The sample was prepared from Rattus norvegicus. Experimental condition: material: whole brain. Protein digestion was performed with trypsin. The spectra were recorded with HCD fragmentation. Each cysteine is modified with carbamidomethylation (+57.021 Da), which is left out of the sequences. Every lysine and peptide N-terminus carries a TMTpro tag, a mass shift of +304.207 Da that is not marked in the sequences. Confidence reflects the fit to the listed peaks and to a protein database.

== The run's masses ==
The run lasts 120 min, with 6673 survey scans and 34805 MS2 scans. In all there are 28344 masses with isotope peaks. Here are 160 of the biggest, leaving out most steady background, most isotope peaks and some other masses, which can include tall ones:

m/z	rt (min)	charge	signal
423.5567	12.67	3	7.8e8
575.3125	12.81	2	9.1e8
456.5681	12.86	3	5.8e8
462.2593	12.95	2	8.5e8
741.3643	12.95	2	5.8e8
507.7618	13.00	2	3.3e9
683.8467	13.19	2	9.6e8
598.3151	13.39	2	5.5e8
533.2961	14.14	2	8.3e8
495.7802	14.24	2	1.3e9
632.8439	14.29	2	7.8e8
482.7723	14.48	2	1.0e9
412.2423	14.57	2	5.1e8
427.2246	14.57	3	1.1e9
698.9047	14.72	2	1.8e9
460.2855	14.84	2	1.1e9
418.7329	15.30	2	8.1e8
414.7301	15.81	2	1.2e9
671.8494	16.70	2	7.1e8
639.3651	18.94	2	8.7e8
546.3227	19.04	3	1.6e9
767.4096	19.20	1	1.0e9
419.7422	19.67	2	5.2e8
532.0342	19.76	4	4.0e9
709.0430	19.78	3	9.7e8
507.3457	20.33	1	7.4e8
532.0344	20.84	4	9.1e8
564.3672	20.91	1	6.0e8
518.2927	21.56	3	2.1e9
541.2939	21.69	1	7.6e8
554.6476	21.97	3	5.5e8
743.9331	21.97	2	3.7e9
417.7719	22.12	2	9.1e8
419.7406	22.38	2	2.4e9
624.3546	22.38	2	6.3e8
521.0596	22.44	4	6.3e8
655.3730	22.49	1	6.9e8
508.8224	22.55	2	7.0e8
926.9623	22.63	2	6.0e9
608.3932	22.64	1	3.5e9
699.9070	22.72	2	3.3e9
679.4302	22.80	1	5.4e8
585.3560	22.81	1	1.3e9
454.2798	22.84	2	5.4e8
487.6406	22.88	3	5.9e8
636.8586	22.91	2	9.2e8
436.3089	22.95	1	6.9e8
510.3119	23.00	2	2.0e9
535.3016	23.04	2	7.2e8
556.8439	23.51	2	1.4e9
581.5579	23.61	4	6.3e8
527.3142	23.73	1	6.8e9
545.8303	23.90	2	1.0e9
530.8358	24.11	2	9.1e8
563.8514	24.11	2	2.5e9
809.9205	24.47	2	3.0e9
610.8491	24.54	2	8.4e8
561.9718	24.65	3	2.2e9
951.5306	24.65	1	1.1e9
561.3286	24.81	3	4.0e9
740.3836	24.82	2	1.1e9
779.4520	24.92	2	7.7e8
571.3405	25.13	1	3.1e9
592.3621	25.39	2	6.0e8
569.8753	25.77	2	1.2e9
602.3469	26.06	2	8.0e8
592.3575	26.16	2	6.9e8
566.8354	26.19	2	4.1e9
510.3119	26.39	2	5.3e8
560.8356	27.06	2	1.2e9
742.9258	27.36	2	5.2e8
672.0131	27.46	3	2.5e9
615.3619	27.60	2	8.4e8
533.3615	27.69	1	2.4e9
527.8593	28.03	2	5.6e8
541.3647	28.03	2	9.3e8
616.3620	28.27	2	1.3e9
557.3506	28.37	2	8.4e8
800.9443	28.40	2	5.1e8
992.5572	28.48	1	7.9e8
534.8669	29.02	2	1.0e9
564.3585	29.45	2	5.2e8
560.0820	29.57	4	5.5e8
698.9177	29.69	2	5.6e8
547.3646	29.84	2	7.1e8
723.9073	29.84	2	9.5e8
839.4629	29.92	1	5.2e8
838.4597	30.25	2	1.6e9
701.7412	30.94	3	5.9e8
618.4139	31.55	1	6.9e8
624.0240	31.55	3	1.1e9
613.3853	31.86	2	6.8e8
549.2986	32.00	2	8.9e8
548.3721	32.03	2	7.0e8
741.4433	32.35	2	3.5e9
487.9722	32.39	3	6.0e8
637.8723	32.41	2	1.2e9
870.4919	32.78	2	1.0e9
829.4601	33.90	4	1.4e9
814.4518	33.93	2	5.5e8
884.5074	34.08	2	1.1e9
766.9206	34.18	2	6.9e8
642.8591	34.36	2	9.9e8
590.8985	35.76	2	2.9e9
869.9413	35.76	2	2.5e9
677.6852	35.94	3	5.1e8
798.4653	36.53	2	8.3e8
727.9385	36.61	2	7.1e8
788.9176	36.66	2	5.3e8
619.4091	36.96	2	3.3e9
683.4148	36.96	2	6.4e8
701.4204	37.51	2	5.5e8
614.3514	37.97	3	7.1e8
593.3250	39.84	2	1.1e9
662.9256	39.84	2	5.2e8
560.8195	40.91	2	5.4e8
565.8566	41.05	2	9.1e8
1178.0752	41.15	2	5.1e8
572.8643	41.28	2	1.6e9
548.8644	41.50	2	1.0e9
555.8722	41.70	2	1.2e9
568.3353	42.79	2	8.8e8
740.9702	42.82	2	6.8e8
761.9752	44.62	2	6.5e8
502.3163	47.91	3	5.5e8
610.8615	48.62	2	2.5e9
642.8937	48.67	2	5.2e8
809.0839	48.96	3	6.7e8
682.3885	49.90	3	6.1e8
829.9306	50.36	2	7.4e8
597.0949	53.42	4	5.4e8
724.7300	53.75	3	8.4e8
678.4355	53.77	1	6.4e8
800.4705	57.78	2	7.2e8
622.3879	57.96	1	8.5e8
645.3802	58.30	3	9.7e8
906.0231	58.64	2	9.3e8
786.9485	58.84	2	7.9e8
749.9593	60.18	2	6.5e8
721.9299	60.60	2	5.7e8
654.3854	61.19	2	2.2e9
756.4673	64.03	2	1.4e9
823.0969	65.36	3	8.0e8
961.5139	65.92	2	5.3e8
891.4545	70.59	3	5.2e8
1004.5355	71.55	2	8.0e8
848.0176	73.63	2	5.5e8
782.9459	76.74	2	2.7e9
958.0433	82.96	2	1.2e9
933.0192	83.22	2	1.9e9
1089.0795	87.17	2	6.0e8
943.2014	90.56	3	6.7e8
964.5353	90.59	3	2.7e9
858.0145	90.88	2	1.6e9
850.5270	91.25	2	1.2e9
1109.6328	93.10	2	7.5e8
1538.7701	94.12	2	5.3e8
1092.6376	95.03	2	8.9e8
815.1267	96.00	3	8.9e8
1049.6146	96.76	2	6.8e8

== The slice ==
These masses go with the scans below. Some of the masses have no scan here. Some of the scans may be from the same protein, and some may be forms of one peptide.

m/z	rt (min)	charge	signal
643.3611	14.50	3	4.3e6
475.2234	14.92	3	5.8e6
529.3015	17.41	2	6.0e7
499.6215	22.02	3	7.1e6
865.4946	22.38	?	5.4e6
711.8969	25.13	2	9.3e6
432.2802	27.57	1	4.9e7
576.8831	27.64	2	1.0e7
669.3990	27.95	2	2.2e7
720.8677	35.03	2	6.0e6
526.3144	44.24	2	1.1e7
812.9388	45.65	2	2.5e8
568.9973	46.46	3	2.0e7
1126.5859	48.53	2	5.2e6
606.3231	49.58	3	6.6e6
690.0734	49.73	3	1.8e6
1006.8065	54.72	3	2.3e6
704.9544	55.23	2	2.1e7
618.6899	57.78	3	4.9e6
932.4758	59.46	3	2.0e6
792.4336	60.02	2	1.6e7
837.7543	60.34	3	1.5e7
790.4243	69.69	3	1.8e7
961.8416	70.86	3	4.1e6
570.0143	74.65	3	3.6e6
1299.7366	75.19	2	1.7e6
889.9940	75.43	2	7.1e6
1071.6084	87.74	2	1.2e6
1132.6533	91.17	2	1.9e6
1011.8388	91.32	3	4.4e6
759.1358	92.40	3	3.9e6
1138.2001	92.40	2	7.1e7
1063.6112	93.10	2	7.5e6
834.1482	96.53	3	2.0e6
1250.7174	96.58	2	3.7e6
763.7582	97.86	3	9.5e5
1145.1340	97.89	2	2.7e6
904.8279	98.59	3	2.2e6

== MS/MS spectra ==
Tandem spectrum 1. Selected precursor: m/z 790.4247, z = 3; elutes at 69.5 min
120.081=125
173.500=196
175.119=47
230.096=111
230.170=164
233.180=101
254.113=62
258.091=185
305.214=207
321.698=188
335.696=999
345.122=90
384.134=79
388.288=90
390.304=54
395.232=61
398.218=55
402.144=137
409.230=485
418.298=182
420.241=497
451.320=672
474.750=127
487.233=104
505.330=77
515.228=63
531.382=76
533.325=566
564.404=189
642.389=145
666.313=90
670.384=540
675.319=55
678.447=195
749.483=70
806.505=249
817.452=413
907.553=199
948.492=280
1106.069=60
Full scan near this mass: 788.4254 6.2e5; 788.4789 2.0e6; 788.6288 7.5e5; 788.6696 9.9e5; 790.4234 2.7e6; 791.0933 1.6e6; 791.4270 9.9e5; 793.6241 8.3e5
Ion assignments: 120.081 imm F; 230.096 int PC-CO; 258.091 int PC; 305.214 whole tag; 335.696 b3++; 345.122 int PCS; 398.218 int IHF; 402.144 int PCSG; 409.230 b4++; 420.241 b1; 451.320 y1; 474.750 b5++; 505.330 a2; 515.228 int PCSGL; 533.325 b2; 564.404 y2; 642.389 a3; 666.313 b9-H2O++; 670.384 b3; 675.319 b9++; 678.447 y3; 749.483 y4; 806.505 y5; 817.452 b4; 907.553 y6; 948.492 b5
Leading candidate: DIHFMPCSGLTGANLK [0.80]; alternatively DIHFMPCSGLTGANIK [0.20]
The I/L forms fit the peaks equally well.

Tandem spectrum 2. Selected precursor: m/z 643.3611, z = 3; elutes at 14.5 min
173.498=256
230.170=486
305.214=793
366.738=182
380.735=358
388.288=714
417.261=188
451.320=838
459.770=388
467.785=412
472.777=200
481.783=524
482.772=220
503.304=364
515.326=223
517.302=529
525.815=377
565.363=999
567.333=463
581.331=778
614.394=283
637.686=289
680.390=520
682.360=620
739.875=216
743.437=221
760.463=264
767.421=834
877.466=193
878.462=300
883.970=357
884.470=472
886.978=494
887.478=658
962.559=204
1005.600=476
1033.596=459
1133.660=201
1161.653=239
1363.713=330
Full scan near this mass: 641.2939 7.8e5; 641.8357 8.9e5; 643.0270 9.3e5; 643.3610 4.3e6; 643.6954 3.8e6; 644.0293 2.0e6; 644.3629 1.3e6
Ion assignments: 305.214 whole tag; 380.735 b4++; 451.320 y1; 472.777 b6-H2O++; 481.783 b6++; 515.326 b2-NH3; 517.302 b7++; 565.363 y2; 581.331 b8++; 614.394 b3-NH3; 637.686 prec-NH3+++; 680.390 y3; 682.360 b10++; 743.437 b4-NH3; 760.463 b4; 767.421 y4; 877.466 y5-H2O; 878.462 y5-NH3; 962.559 b6; 1005.600 a7; 1033.596 b7; 1133.660 a8; 1161.653 b8; 1363.713 b10
Leading candidate: RAVETTAQSDNK [0.99]

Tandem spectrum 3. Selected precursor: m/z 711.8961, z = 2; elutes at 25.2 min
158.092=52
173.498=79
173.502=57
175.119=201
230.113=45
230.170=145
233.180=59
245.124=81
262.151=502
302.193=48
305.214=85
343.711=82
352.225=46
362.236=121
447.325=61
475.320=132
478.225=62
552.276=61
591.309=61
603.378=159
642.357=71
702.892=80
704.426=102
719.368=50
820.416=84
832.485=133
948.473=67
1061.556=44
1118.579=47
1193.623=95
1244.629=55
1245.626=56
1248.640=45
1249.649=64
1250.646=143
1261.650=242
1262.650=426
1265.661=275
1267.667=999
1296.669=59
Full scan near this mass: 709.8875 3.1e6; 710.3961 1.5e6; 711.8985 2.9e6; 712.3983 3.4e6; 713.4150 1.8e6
Ion assignments: 158.092 y1-NH3; 175.119 y1; 245.124 y2-NH3; 262.151 y2; 305.214 whole tag; 362.236 b1; 447.325 a2; 475.320 b2; 478.225 y4; 591.309 y5; 603.378 b3; 702.892 prec-H2O++; 704.426 b4; 719.368 y6; 820.416 y7; 832.485 b5; 948.473 y8; 1061.556 y9
Leading candidate: GLQTQLSESR [0.99]

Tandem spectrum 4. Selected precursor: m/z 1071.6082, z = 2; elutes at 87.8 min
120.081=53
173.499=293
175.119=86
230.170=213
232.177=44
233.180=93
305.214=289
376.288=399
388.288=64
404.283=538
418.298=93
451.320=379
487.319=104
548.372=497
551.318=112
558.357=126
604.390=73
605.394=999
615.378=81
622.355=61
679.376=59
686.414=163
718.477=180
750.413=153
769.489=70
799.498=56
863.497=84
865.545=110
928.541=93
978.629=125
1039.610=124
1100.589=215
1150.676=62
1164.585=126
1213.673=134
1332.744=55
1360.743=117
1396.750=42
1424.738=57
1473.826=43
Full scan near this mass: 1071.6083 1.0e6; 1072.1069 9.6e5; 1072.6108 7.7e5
Ion assignments: 120.081 imm F; 305.214 whole tag; 376.288 a1; 404.283 b1; 451.320 y1; 487.319 b2-CH4SO; 548.372 y2; 551.318 b2; 558.357 b3-CH4SO; 605.394 y3; 615.378 b4-CH4SO; 622.355 b3; 679.376 b4; 686.414 b5-CH4SO; 718.477 y4; 750.413 b5; 799.498 b6-CH4SO; 863.497 b6; 865.545 y5; 928.541 b7-CH4SO; 978.629 y6; 1039.610 prec-CH4SO++; 1100.589 b9-CH4SO; 1150.676 y8; 1164.585 b9; 1213.673 b10-CH4SO; 1360.743 b11-CH4SO; 1396.750 a11; 1424.738 b11; 1473.826 b12-CH4SO
Leading candidate: VM[+15.9949]AGALEGDIFIGPK [0.85]; alternatively VM[+15.9949]AGALEGDLFIGPK [0.15]
The I/L forms fit the peaks equally well.

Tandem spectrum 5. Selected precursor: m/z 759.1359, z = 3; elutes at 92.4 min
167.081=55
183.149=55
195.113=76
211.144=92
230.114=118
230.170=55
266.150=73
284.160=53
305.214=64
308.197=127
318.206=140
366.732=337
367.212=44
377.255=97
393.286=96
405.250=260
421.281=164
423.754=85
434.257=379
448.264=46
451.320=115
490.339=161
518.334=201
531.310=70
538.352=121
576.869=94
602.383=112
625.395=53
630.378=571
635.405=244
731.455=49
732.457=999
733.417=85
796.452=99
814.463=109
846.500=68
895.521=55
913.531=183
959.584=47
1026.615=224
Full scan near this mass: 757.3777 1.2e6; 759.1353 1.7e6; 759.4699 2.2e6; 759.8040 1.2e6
Ion assignments: 183.149 int LP-CO; 195.113 int PP; 211.144 int LP; 266.150 int VPS-H2O; 284.160 int VPS; 305.214 whole tag; 308.197 int LPP; 318.206 y3++; 366.732 y4++; 405.250 int LPPP; 421.281 int PPLI; 434.257 b1; 451.320 y1; 518.334 int PPPLI; 531.310 b2; 538.352 y2; 576.869 y8++; 602.383 a3; 625.395 y9++; 630.378 b3; 635.405 y3; 732.457 y4; 796.452 b5-H2O; 814.463 b5; 895.521 b6-H2O; 913.531 b6; 1026.615 b7
Leading candidate: EPVPSVLPPPLIPPSK [0.99]

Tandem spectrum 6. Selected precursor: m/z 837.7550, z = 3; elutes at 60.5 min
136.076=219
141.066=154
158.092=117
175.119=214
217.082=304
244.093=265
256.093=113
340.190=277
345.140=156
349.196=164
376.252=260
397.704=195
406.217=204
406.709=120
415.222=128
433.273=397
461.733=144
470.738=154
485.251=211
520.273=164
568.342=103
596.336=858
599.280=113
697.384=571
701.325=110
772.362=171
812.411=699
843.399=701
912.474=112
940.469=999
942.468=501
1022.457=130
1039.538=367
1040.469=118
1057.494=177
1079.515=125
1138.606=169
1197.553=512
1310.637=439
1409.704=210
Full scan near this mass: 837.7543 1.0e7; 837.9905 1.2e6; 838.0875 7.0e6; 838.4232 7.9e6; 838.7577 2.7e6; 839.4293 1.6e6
Ion assignments: 136.076 imm Y; 158.092 y1-NH3; 175.119 y1; 568.342 a3; 596.336 b3; 697.384 b4; 812.411 b5
Leading candidate: SFGTDFVILEDSICYERR [0.60]

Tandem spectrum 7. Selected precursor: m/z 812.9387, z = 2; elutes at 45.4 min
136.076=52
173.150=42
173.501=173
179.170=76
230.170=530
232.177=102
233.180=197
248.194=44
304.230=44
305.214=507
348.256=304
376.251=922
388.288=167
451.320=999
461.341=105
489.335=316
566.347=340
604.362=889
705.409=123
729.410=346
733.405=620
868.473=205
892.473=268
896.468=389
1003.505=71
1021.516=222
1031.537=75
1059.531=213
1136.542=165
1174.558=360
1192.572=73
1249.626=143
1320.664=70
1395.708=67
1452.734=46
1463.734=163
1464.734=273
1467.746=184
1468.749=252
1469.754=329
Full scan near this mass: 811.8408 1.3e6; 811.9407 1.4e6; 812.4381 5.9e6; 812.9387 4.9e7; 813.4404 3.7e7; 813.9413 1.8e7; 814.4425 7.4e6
Ion assignments: 136.076 imm Y; 305.214 whole tag; 348.256 a1; 376.251 b1; 451.320 y1; 461.341 a2; 489.335 b2; 566.347 y2; 604.362 b3; 705.409 a4; 729.410 y3; 733.405 b4; 868.473 a5; 892.473 y4; 896.468 b5; 1003.505 y5-H2O; 1021.516 y5; 1031.537 a6; 1059.531 b6; 1136.542 y6; 1174.558 b7; 1249.626 y7
Leading candidate: ALDEYYDK [0.99]

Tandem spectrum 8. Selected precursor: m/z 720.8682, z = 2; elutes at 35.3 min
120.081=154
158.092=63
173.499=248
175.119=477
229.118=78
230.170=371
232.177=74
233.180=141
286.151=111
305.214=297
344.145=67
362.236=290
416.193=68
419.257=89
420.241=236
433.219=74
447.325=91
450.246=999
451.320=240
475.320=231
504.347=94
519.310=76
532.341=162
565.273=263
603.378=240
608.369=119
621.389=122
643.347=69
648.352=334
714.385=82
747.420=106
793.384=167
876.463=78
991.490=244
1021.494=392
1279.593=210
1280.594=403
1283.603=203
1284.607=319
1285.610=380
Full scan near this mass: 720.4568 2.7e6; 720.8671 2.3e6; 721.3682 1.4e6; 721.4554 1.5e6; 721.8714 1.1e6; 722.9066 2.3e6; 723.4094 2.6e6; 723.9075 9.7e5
Ion assignments: 120.081 imm F; 158.092 y1-NH3; 175.119 y1; 229.118 int VE; 286.151 y2-NH3; 305.214 whole tag; 344.145 int VED; 420.241 b1; 433.219 y3-NH3; 450.246 y3; 519.310 b2; 565.273 y4; 648.352 b3; 747.420 b4; 793.384 y6; 876.463 b5; 991.490 b6; 1021.494 y8
Leading candidate: DVEVEDFQR [0.99]

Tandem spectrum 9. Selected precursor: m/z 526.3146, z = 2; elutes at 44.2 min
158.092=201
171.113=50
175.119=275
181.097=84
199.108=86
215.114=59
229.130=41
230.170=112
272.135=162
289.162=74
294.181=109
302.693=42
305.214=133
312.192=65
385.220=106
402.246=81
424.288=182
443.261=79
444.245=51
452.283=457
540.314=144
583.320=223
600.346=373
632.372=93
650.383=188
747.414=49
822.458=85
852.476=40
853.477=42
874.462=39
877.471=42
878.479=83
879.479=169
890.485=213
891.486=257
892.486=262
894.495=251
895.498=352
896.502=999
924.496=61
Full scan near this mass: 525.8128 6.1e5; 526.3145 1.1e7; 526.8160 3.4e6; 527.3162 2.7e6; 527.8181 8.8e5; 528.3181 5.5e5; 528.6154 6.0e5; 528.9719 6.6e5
Ion assignments: 158.092 y1-NH3; 175.119 y1; 215.114 y2-NH3; 272.135 y3-NH3; 289.162 y3; 294.181 int PTL-H2O; 305.214 whole tag; 312.192 int PTL; 385.220 y4-NH3; 402.246 y4; 424.288 a1; 452.283 b1; 583.320 y6-NH3; 600.346 y6; 632.372 b3-H2O; 650.383 b3
Leading candidate: FPTLGGR [0.95]

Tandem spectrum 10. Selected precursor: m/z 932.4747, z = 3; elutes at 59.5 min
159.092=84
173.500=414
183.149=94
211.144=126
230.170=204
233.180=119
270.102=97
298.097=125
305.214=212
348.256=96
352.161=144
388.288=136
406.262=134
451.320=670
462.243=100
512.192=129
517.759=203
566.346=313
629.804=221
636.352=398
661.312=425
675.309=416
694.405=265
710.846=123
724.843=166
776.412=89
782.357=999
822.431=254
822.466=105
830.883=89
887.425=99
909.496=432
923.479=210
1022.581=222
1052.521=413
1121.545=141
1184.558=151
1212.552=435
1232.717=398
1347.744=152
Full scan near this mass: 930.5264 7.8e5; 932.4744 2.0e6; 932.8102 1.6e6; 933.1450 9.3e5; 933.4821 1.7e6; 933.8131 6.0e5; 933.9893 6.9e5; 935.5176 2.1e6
Ion assignments: 159.092 imm W; 183.149 int PL-CO; 211.144 int PL; 270.102 int CH-CO; 298.097 int CH; 305.214 whole tag; 352.161 int HVD; 406.262 b1; 451.320 y1; 512.192 int CHVD; 566.346 y2; 636.352 b3; 675.309 b8++; 694.405 y3; 724.843 b9++; 782.357 b10++; 822.431 b4; 822.466 y4; 830.883 b11++; 887.425 b12++; 909.496 y5; 923.479 b5; 1022.581 y6; 1052.521 b6; 1184.558 a7; 1212.552 b7; 1232.717 y8; 1347.744 y9
Leading candidate: TTEWTECHVDPLLSQQDK [0.99]

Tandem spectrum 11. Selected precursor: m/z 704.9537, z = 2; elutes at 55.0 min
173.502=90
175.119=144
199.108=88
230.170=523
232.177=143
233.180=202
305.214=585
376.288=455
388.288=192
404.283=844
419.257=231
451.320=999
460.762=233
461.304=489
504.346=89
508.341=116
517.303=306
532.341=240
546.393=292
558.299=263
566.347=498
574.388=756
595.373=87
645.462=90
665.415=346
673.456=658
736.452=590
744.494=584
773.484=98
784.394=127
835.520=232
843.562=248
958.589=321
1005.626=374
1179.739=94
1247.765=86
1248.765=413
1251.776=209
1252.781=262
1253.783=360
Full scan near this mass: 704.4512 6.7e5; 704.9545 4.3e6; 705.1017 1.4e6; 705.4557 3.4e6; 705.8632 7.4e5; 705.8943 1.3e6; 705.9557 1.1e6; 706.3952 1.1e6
Ion assignments: 305.214 whole tag; 376.288 a1; 404.283 b1; 451.320 y1; 461.304 b2; 546.393 a3; 566.347 y2; 574.388 b3; 645.462 a4; 665.415 y3; 673.456 b4; 736.452 y4; 744.494 b5; 835.520 y5; 843.562 b6; 958.589 b7; 1005.626 y7
Leading candidate: VGLVAVDK [0.90]; alternatively VGIVAVDK [0.10]
The I/L forms fit the peaks equally well.

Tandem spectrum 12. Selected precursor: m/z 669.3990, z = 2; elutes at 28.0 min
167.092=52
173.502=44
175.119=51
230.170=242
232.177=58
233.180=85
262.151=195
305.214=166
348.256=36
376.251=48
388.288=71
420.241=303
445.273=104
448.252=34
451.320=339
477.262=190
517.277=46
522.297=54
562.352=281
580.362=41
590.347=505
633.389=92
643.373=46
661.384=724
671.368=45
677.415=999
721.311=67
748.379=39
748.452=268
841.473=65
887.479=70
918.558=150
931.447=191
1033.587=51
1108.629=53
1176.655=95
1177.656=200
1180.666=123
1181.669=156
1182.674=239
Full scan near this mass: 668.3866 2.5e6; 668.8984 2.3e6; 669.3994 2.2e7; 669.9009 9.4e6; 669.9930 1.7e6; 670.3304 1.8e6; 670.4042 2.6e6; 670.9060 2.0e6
Ion assignments: 305.214 whole tag; 420.241 b1; 451.320 y1; 477.262 b2; 562.352 a3; 580.362 y2; 590.347 b3; 633.389 a4; 643.373 b4-H2O; 661.384 b4; 677.415 y3; 748.452 y4; 887.479 b6; 918.558 y6
Leading candidate: DGLAPEK [0.99]

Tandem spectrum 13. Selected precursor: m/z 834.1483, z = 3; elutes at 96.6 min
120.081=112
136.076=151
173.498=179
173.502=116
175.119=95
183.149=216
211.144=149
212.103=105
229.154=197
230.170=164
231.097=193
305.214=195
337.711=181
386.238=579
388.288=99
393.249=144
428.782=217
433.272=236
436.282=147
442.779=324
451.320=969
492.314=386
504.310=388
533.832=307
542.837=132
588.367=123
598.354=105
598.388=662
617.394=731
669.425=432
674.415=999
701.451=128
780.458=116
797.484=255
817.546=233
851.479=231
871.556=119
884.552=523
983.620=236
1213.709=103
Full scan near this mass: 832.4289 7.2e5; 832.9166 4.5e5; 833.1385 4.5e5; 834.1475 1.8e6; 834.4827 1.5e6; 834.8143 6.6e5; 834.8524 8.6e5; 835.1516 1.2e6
Ion assignments: 120.081 imm F; 136.076 imm Y; 183.149 int PL-CO; 211.144 int PL; 231.097 int TE; 305.214 whole tag; 433.272 b1; 451.320 y1; 504.310 b2; 598.388 y2; 617.394 b3; 669.425 y3; 674.415 b4; 780.458 y4-NH3; 797.484 y4; 884.552 b6; 983.620 b7; 1213.709 b9
Leading candidate: QALGPLVTELYDVQAFK [0.99]

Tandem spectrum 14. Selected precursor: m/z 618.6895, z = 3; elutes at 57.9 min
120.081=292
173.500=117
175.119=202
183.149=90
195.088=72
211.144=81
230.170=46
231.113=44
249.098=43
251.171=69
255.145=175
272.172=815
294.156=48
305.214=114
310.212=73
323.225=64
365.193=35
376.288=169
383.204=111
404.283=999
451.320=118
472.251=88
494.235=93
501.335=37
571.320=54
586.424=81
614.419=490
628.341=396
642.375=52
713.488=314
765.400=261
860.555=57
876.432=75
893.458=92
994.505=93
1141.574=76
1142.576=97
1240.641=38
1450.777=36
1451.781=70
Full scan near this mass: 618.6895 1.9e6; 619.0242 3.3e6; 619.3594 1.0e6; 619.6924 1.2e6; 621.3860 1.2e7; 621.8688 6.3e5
Ion assignments: 120.081 imm F; 175.119 y1; 183.149 int PI-CO; 195.088 int HG; 211.144 int PI; 255.145 y2-NH3; 272.172 y2; 294.156 int HGV; 305.214 whole tag; 310.212 int PIV; 365.193 int HGVA; 376.288 a1; 383.204 y7++; 404.283 b1; 472.251 y4; 501.335 b2; 571.320 y5; 586.424 a3; 614.419 b3; 628.341 y6; 642.375 b9++; 713.488 b4; 765.400 y7; 860.555 b5; 876.432 y8-NH3; 893.458 y8; 994.505 y9; 1141.574 y10; 1142.576 y10 isotope; 1240.641 y11; 1450.777 y13
Leading candidate: VPIVFTQHGVAEPR [0.99]

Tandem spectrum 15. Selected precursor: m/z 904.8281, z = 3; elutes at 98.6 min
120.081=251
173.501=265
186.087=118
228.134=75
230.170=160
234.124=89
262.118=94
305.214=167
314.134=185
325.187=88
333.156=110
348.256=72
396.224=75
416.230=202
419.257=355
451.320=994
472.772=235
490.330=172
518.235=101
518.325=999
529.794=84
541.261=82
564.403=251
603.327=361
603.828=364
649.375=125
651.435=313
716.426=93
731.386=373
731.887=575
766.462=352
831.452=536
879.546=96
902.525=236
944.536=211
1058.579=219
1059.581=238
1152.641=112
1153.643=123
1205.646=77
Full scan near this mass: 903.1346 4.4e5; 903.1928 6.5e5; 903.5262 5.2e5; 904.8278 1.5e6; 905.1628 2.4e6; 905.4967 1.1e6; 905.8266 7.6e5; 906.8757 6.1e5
Ion assignments: 120.081 imm F; 186.087 int AN; 228.134 int IN; 234.124 int NF-CO; 262.118 int NF; 305.214 whole tag; 314.134 int PTD; 333.156 int NFA; 419.257 b1; 451.320 y1; 490.330 a2; 518.325 b2; 541.261 int PTDIN; 564.403 y2; 651.435 y3; 716.426 b4; 766.462 y4; 831.452 b5; 879.546 y5; 944.536 b6; 1058.579 b7; 1059.581 b7 isotope; 1152.641 y8; 1153.643 y8 isotope; 1205.646 b8
Leading candidate: NVPTDINFANAVSDALDSLK [0.99]

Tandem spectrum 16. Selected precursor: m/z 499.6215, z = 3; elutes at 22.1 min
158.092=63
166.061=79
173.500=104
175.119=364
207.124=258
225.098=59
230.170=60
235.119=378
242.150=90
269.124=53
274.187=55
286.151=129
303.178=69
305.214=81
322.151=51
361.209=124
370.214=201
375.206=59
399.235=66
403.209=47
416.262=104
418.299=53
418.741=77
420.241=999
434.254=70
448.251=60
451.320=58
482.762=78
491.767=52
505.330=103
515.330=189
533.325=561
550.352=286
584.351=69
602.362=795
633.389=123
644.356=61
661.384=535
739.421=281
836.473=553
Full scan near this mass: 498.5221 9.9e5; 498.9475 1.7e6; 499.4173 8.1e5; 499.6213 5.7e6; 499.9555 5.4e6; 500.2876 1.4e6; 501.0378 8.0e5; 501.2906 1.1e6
Ion assignments: 158.092 y1-NH3; 175.119 y1; 207.124 int PH-CO; 225.098 int HS; 235.119 int PH; 242.150 int LQ; 286.151 y2-NH3; 303.178 y2; 305.214 whole tag; 322.151 int PHS; 361.209 y6-H2O++; 370.214 y6++; 399.235 y3-NH3; 416.262 y3; 418.741 y7++; 420.241 b1; 448.251 b5++; 491.767 b6++; 505.330 a2; 515.330 y4; 533.325 b2; 584.351 y5-H2O; 602.362 y5; 633.389 a3; 644.356 b3-NH3; 661.384 b3; 739.421 y6; 836.473 y7
Leading candidate: DLQPHSVIQR [0.99]

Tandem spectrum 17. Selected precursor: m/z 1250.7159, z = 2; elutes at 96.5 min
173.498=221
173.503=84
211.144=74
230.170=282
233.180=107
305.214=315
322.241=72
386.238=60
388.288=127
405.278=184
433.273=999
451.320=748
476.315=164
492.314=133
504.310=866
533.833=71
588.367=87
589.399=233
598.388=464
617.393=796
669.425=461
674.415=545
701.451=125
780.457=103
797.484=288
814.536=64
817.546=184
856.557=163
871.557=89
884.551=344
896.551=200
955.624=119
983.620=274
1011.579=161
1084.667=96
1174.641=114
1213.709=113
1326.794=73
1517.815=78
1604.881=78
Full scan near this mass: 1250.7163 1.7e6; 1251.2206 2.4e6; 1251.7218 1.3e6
Same neutral mass as scan 13, in a different charge state and at about the same time. Recurring here: that scan's b4, b6, b7, b9, y1, y2, y3 and y4.
Ion assignments: 211.144 int PL; 305.214 whole tag; 405.278 a1; 433.273 b1; 451.320 y1; 476.315 a2; 504.310 b2; 589.399 a3; 598.388 y2; 617.393 b3; 669.425 y3; 674.415 b4; 780.457 y4-NH3; 797.484 y4; 856.557 a6; 884.551 b6; 896.551 y5; 955.624 a7; 983.620 b7; 1011.579 y6; 1084.667 b8; 1174.641 y7; 1213.709 b9; 1326.794 b10; 1517.815 y10; 1604.881 b12
Leading candidate: QALGPLVTELYDVQAFK [0.99]

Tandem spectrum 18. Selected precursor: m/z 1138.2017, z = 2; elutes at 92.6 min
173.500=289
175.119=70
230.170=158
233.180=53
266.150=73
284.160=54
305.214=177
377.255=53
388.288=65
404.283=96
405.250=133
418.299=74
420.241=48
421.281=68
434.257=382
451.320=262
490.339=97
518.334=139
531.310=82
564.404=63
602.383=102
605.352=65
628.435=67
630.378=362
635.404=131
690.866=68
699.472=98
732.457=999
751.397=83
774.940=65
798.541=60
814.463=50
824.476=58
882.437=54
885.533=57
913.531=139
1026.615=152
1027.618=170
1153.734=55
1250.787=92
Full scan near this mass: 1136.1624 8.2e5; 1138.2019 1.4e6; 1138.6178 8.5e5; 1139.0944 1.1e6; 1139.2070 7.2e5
The same neutral mass as scan 5, in a different charge state and at about the same time. The peaks in common include that scan's b2, b3, b5, b6, b7, y1, y3 and y4.
Ion assignments: 266.150 int VPS-H2O; 284.160 int VPS; 305.214 whole tag; 405.250 int LPPP; 421.281 int PPLI; 434.257 b1; 451.320 y1; 518.334 int PPPLI; 531.310 b2; 602.383 a3; 630.378 b3; 635.404 y3; 732.457 y4; 814.463 b5; 885.533 a6; 913.531 b6; 1026.615 b7; 1027.618 b7 isotope
Leading candidate: EPVPSVLPPPLIPPSK [0.99]

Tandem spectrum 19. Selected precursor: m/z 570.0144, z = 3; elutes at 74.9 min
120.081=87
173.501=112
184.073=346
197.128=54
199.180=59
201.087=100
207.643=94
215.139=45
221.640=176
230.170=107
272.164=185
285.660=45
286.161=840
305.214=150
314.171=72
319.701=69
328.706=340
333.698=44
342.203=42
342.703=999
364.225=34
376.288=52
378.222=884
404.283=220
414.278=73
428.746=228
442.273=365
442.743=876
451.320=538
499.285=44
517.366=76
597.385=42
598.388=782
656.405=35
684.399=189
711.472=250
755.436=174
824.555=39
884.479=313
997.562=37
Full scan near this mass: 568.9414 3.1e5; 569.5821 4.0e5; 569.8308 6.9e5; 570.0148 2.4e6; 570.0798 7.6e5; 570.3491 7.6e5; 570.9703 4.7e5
Ion assignments: 120.081 imm F; 201.087 int AE; 221.640 b1++; 286.161 b2++; 305.214 whole tag; 314.171 int ELA; 333.698 b3-H2O++; 342.703 b3++; 378.222 b4++; 414.278 a1; 442.273 b1; 442.743 b5++; 451.320 y1; 499.285 b6++; 598.388 y2; 656.405 a3; 684.399 b3; 711.472 y3; 755.436 b4; 824.555 y4; 884.479 b5; 997.562 b6
Leading candidate: HELAEIIFK [0.99]

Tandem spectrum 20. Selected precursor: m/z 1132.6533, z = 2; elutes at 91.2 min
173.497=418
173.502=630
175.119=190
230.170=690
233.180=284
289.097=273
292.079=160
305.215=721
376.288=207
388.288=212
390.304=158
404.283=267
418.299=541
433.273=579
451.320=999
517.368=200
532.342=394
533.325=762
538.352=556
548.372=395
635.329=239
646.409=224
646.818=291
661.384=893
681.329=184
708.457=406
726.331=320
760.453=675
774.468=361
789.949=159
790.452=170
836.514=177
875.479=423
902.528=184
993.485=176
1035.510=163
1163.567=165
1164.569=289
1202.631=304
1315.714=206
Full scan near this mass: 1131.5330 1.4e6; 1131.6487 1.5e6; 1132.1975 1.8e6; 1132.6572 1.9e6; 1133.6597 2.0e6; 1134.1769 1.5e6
Ion assignments: 305.215 whole tag; 390.304 a1; 418.299 b1; 451.320 y1; 533.325 b2; 538.352 y2; 646.409 b3; 708.457 y4; 774.468 b4; 836.514 y5; 902.528 b5; 1202.631 b8; 1315.714 b9
Leading candidate: LDLQQGQDLLQGLSK [0.99]
Probably mixed in: QVEVDCQQCMLEILDTAGTEQFTAM[+15.9949]R, charge 3, m/z 1131.87; its peaks: 175.119 y1; 532.342 b2; 661.384 b3; 760.453 b4; 875.479 b5; 1035.510 b6; 1163.567 b7

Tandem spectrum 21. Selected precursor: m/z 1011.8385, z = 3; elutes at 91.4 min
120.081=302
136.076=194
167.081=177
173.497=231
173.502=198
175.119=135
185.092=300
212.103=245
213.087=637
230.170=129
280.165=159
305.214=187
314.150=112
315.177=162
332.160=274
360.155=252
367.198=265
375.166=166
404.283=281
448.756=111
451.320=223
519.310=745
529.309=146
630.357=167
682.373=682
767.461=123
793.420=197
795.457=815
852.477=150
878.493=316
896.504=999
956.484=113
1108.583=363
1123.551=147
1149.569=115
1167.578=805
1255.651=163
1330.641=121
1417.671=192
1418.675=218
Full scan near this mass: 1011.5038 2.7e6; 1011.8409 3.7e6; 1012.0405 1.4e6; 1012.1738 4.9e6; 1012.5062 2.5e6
Ion assignments: 120.081 imm F; 136.076 imm Y; 167.081 int PS-H2O; 175.119 y1; 185.092 int PS; 212.103 int PN; 213.087 int PD; 305.214 whole tag; 314.150 int FPS-H2O; 315.177 y3-H2O; 332.160 int FPS; 360.155 int PDF; 375.166 int YPN; 404.283 b1; 519.310 b2; 529.309 y5-CH4SO; 630.357 y6-CH4SO; 682.373 b3; 767.461 a4; 793.420 y7-CH4SO; 795.457 b4; 878.493 b5-H2O; 896.504 b5; 956.484 y8-CH4SO; 1108.583 b7; 1167.578 y10-CH4SO; 1255.651 b8; 1330.641 y11-CH4SO; 1417.671 y12-CH4SO; 1418.675 y12-CH4SO isotope
Leading candidate: VDYLTPDFPSLSYPNYYTLM[+15.9949]TGR [0.90]

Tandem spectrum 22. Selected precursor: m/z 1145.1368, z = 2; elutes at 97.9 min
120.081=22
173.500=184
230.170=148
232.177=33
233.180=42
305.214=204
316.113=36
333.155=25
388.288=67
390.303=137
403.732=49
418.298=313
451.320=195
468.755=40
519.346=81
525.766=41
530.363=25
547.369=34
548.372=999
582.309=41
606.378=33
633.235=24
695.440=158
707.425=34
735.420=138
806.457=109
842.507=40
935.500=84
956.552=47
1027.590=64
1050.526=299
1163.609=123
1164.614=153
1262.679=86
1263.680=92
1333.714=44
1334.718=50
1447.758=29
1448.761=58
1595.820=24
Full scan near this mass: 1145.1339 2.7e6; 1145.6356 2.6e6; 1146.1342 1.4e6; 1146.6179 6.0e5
Ion assignments: 120.081 imm F; 305.214 whole tag; 316.113 int AED; 333.155 int ANF; 390.303 a1; 418.298 b1; 451.320 y1; 519.346 b2; 530.363 y2-H2O; 548.372 y2; 606.378 b3; 695.440 y3; 707.425 a4; 735.420 b4; 806.457 b5; 842.507 y4; 935.500 b6; 956.552 y5; 1027.590 y6; 1050.526 b7; 1163.609 b8; 1164.614 b8 isotope; 1262.679 b9; 1263.680 b9 isotope; 1333.714 b10; 1334.718 b10 isotope; 1447.758 b11
Leading candidate: ITSEAEDLVANFFPK [0.99]

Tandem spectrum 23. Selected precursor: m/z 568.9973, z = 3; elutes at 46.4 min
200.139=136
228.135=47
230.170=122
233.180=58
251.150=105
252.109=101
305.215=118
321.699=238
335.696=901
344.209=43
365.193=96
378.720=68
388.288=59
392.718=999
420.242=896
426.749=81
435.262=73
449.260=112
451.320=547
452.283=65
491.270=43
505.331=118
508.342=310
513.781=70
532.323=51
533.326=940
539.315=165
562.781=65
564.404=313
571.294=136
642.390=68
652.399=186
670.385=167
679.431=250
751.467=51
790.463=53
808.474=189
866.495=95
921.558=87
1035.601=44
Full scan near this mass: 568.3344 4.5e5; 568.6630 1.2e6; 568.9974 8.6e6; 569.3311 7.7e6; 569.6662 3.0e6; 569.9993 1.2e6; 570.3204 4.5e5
Ion assignments: 200.139 int NL-CO; 228.135 int NL; 251.150 int IH; 252.109 int HN; 305.215 whole tag; 335.696 b3++; 365.193 int IHN; 392.718 b4++; 420.242 b1; 449.260 b5++; 451.320 y1; 505.331 a2; 513.781 b6++; 533.326 b2; 562.781 b7-NH3++; 564.404 y2; 571.294 b7++; 642.390 a3; 670.385 b3; 679.431 y3; 790.463 y4-H2O; 808.474 y4; 921.558 y5; 1035.601 y6
Leading candidate: DIHNLEDIK [0.99]

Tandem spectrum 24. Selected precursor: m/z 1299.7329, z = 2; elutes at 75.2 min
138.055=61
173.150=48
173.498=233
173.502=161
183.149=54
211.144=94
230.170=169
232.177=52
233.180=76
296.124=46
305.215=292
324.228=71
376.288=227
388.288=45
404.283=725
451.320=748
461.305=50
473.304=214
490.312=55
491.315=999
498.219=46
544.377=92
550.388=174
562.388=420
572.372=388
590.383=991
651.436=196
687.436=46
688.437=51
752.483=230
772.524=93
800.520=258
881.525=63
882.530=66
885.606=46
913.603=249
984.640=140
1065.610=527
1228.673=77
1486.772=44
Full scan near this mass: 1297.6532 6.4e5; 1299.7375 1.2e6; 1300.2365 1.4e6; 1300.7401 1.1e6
Ion assignments: 183.149 int PL-CO; 211.144 int PL; 305.215 whole tag; 324.228 int PLI; 376.288 a1; 404.283 b1; 451.320 y1; 473.304 b2-H2O; 491.315 b2; 550.388 y2; 562.388 a3; 572.372 b3-H2O; 590.383 b3; 651.436 y3; 687.436 b4; 752.483 y4; 772.524 a5; 800.520 b5; 881.525 y5; 882.530 y5 isotope; 885.606 a6; 913.603 b6; 984.640 b7; 1065.610 y7; 1228.673 y8; 1486.772 y11
Leading candidate: VSVPLIAQGNSYPSETTVK [0.99]

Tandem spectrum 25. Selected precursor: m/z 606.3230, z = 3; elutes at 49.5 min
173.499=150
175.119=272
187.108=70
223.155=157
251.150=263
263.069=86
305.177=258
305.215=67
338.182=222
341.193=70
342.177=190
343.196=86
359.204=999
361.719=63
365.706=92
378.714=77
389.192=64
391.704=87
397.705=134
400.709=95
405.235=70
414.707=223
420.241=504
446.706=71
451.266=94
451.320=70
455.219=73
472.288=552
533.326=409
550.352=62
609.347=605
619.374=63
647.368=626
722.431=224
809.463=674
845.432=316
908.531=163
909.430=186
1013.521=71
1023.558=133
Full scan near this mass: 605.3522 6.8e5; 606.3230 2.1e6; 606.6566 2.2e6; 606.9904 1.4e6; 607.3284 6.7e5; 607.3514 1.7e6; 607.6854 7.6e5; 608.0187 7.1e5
Ion assignments: 175.119 y1; 187.108 int VS; 223.155 int LH-CO; 251.150 int LH; 263.069 int M[+15.9949]D; 305.177 y5++; 305.215 whole tag; 338.182 int SLH; 341.193 y3-H2O; 342.177 y3-NH3; 359.204 y3; 361.719 y6++; 405.235 y7++; 420.241 b1; 451.266 int SLHL; 472.288 y4; 533.326 b2; 609.347 y5; 619.374 a3; 647.368 b3; 722.431 y6; 809.463 y7; 845.432 b5-CH4SO; 908.531 y8; 909.430 b5; 1023.558 y9
Leading candidate: DLNM[+15.9949]DVSLHLPSR [0.99]

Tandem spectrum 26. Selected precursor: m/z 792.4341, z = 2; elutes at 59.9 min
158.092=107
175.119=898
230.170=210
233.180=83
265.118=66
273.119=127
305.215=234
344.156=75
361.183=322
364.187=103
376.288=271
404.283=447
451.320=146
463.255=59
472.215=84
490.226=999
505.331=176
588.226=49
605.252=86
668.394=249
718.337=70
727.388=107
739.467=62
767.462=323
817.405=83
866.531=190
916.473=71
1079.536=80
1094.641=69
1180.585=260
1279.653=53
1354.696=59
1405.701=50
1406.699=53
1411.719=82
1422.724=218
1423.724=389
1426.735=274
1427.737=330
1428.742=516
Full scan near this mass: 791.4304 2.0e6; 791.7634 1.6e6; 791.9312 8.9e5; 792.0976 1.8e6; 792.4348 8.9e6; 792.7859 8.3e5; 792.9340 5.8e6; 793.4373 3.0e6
Ion assignments: 158.092 y1-NH3; 175.119 y1; 265.118 int TY; 273.119 y2-NH3; 305.215 whole tag; 344.156 y3-NH3; 361.183 y3; 364.187 int TYV; 376.288 a1; 404.283 b1; 463.255 int TYVV; 472.215 y4-H2O; 490.226 y4; 505.331 b2; 588.226 y5-NH3; 605.252 y5; 668.394 b3; 718.337 y6; 739.467 a4; 767.462 b4; 817.405 y7; 866.531 b5; 916.473 y8; 1079.536 y9; 1094.641 b7; 1180.585 y10
Leading candidate: VTYVVLDEADR [0.99]

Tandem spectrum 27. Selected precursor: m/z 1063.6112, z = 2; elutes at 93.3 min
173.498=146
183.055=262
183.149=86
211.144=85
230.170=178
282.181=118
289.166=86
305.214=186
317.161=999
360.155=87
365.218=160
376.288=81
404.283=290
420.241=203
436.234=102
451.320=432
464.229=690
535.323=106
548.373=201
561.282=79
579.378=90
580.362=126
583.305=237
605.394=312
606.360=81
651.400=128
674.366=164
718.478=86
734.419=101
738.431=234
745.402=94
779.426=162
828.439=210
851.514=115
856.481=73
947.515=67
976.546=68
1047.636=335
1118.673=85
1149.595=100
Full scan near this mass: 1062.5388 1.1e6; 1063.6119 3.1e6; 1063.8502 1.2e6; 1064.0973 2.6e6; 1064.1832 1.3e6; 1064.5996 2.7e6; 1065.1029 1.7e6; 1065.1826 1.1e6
Compared with scan 4, the neutral mass is about 15.99 Da lighter. Shared peaks include scan 4's b1, y1, y2, y3 and y4. Moved by the same mass: that scan's b2 to 535.323, b3 to 606.360, b5 to 734.419.
Ion assignments: 305.214 whole tag; 376.288 a1; 404.283 b1; 451.320 y1; 535.323 b2; 548.373 y2; 605.394 y3; 606.360 b3; 718.478 y4; 734.419 b5; 976.546 b7
Leading candidate: VMAGALEGDIFIGPK [0.85]; alternatively VMAGALEGDLFIGPK [0.15]
The I/L forms fit the peaks equally well.

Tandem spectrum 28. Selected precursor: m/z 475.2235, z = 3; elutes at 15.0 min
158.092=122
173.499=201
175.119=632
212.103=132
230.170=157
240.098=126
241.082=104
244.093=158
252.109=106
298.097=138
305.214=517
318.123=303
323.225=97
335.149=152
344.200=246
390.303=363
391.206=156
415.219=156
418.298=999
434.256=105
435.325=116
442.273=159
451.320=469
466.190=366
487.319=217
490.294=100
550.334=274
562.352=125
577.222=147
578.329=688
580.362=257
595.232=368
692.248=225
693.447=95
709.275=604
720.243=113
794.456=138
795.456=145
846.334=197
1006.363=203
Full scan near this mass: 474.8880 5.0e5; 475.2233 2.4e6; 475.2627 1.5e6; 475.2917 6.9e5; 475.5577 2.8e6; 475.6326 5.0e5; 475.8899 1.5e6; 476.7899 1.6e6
Ion assignments: 158.092 y1-NH3; 175.119 y1; 244.093 int NE; 252.109 int HN; 298.097 int CH; 305.214 whole tag; 318.123 y2-NH3; 335.149 y2; 390.303 a1; 415.219 b4++; 418.298 b1; 466.190 y3; 550.334 a2; 577.222 y4-H2O; 578.329 b2; 595.232 y4; 692.248 y5-NH3; 709.275 y5; 846.334 y6; 1006.363 y7
Leading candidate: LCHNEMCR [0.99]

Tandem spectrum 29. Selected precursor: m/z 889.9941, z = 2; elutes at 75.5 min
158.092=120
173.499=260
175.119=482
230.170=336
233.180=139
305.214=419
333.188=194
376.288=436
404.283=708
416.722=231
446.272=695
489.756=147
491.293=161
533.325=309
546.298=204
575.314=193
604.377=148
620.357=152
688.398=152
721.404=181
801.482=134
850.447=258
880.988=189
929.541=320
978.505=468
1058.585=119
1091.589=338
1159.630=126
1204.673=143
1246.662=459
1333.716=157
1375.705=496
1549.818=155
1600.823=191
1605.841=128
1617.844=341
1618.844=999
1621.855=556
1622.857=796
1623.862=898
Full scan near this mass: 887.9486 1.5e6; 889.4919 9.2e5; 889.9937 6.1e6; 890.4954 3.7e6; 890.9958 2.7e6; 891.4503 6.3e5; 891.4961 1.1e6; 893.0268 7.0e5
Ion assignments: 158.092 y1-NH3; 175.119 y1; 305.214 whole tag; 333.188 y3; 376.288 a1; 404.283 b1; 446.272 y4; 533.325 b2; 575.314 y5; 620.357 b3; 688.398 y6; 721.404 b4; 801.482 y7; 850.447 b5; 880.988 prec-H2O++; 929.541 y8; 978.505 b6; 1058.585 y9; 1091.589 b7; 1159.630 y10; 1204.673 b8; 1246.662 y11; 1333.716 b9; 1375.705 y12
Leading candidate: VESTEQLIEIASR [0.99]

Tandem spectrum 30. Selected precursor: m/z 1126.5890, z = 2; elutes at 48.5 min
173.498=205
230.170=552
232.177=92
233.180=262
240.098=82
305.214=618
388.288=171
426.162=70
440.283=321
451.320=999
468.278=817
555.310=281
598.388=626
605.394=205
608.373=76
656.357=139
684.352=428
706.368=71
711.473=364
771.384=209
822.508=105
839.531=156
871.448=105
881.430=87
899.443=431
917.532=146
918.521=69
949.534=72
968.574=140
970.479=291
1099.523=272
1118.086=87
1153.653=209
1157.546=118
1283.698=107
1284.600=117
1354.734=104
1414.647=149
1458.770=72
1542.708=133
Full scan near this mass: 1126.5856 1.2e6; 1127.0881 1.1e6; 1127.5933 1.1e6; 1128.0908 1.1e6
Ion assignments: 305.214 whole tag; 440.283 a1; 451.320 y1; 468.278 b1; 555.310 b2; 598.388 y2; 656.357 a3; 684.352 b3; 711.473 y3; 771.384 b4; 822.508 y4-NH3; 839.531 y4; 871.448 a5; 881.430 b5-H2O; 899.443 b5; 968.574 y5; 970.479 b6; 1099.523 b7; 1153.653 y7; 1284.600 b9
Leading candidate: YSESQAEGQEQLFK [0.99]

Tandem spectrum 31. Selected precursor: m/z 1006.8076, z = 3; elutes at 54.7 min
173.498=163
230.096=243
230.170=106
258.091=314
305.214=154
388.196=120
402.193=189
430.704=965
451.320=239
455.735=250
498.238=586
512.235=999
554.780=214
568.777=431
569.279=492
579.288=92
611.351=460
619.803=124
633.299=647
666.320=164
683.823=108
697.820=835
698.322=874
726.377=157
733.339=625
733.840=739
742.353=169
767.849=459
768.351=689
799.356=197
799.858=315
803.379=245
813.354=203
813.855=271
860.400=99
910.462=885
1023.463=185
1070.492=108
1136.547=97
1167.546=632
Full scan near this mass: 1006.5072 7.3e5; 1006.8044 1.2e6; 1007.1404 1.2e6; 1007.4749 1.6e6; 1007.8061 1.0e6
Ion assignments: 230.096 int PC-CO; 258.091 int PC; 305.214 whole tag; 402.193 b4++; 430.704 b5++; 451.320 y1; 455.735 y5++; 512.235 b6++; 568.777 b7++; 569.279 b7++ isotope; 579.288 b2; 611.351 y2; 633.299 b8++; 666.320 b3; 697.820 b9++; 698.322 b9++ isotope; 726.377 y3; 733.339 b10++; 733.840 b10++ isotope; 803.379 b4; 813.354 b11++; 813.855 b11++ isotope; 860.400 b5; 910.462 y5; 1023.463 b6; 1070.492 y6; 1136.547 b7; 1167.546 y7
Leading candidate: CNSHGYIEEACIIPCPSDCK [0.99]

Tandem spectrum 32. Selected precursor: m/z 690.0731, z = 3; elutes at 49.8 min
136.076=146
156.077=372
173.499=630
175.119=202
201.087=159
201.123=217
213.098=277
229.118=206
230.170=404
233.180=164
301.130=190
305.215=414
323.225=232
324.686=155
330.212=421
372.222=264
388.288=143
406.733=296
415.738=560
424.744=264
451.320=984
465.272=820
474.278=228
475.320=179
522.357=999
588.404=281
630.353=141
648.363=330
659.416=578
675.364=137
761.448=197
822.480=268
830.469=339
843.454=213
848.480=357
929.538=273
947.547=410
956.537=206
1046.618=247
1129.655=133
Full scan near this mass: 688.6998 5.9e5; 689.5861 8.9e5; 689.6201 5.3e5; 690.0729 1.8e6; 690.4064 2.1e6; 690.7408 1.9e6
Ion assignments: 136.076 imm Y; 201.123 int LS; 301.130 int YH; 305.215 whole tag; 330.212 y3++; 451.320 y1; 522.357 y2; 630.353 b4-H2O; 648.363 b4; 659.416 y3; 761.448 b5; 822.480 y4; 830.469 b6-H2O; 848.480 b6; 929.538 b7-H2O; 947.547 b7; 1046.618 b8; 1129.655 b9-H2O
Leading candidate: GQGTLSVVTVYHAK [0.99]

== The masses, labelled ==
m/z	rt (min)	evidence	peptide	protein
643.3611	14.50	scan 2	RAVETTAQSDNK	Atp6v1a
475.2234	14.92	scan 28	LCHNEMCR	C3
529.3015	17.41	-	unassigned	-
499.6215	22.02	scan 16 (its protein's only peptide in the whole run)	DLQPHSVIQR	Nrip2 (rests on one peptide)
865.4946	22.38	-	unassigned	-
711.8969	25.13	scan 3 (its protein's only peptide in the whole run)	GLQTQLSESR	Evi5l (rests on one peptide)
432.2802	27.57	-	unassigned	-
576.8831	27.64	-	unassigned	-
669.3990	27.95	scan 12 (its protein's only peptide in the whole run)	DGLAPEK	RCG21720, isoform CRA_b (A6J132) (rests on one peptide)
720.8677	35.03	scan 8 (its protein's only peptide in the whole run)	DVEVEDFQR	Lama4 (rests on one peptide)
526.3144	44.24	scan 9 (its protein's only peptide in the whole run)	FPTLGGR	Slc32a1 (rests on one peptide)
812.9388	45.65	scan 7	ALDEYYDK	Atp6v1a
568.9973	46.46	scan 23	DIHNLEDIK	Lamc1
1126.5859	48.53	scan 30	YSESQAEGQEQLFK	Vps13d
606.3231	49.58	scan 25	DLNM[+15.9949]DVSLHLPSR	C3
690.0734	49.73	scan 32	GQGTLSVVTVYHAK	C3
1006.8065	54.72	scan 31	CNSHGYIEEACIIPCPSDCK	Thsd7a
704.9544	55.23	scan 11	VGLVAVDK	C3
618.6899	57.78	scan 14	VPIVFTQHGVAEPR	Vps13d
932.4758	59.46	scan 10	TTEWTECHVDPLLSQQDK	Thsd7a
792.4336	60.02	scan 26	VTYVVLDEADR	Ddx46
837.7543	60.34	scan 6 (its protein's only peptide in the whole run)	SFGTDFVILEDSICYERR (uncertain)	Dpy19l3, if the peptide is right (rests on one peptide)
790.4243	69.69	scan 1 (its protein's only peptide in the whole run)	DIHFMPCSGLTGANLK (I or L uncertain)	Gspt1 (rests on one peptide)
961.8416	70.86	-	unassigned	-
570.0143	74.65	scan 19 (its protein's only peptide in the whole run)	HELAEIIFK	Mrps17 (rests on one peptide)
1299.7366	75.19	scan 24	VSVPLIAQGNSYPSETTVK	Lamc1
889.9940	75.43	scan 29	VESTEQLIEIASR	Lamc1
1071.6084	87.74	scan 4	VM[+15.9949]AGALEGDIFIGPK	Actr1a
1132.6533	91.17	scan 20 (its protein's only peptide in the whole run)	LDLQQGQDLLQGLSK	Mov10 (rests on one peptide)
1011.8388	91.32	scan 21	VDYLTPDFPSLSYPNYYTLM[+15.9949]TGR	Enpp6
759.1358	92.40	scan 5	EPVPSVLPPPLIPPSK	Eps15l1
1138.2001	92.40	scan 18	EPVPSVLPPPLIPPSK	Eps15l1
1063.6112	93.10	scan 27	VMAGALEGDIFIGPK	Actr1a
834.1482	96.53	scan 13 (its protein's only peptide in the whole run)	QALGPLVTELYDVQAFK	Umps (rests on one peptide)
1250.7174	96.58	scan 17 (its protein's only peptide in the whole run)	QALGPLVTELYDVQAFK	Umps (rests on one peptide)
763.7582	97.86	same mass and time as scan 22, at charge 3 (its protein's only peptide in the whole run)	ITSEAEDLVANFFPK	Psme3 (rests on one peptide)
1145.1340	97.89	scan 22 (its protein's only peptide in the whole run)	ITSEAEDLVANFFPK	Psme3 (rests on one peptide)
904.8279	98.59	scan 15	NVPTDINFANAVSDALDSLK	Enpp6

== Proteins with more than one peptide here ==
- Scans 2 and 7: 2 peptides of V-type proton ATPase catalytic subunit A (Atp6v1a, A0A1W2Q641). These scans cover residues 506-513 and 599-610 of its 663 residues.
- Scans 10 and 31: 2 peptides of Thrombospondin type-1 domain-containing protein 7A (Thsd7a, F1MA97). These scans cover residues 418-435 and 1007-1026 of its 1645 residues.
- Scans 11, 25, 28 and 32: 4 peptides of Complement C3 (C3, P01026). These scans cover residues 592-599, 1291-1303, 1338-1351 and 1505-1512 of its 1663 residues.
- Scans 14 and 30: 2 peptides of Vacuolar protein sorting 13 homolog D (Vps13d, A0A8I6GHP9). These scans cover residues 3526-3539 and 4245-4258 of its 4390 residues.
- Scans 15 and 21: 2 peptides of Glycerophosphocholine cholinephosphodiesterase ENPP6 (Enpp6, B0BND0). These scans cover residues 60-82 and 159-178 of its 440 residues.
- Scans 23, 24 and 29: 3 peptides of Laminin subunit gamma-1 (Lamc1, F1MAA7). These scans cover residues 602-620, 1136-1148 and 1583-1591 of its 1607 residues.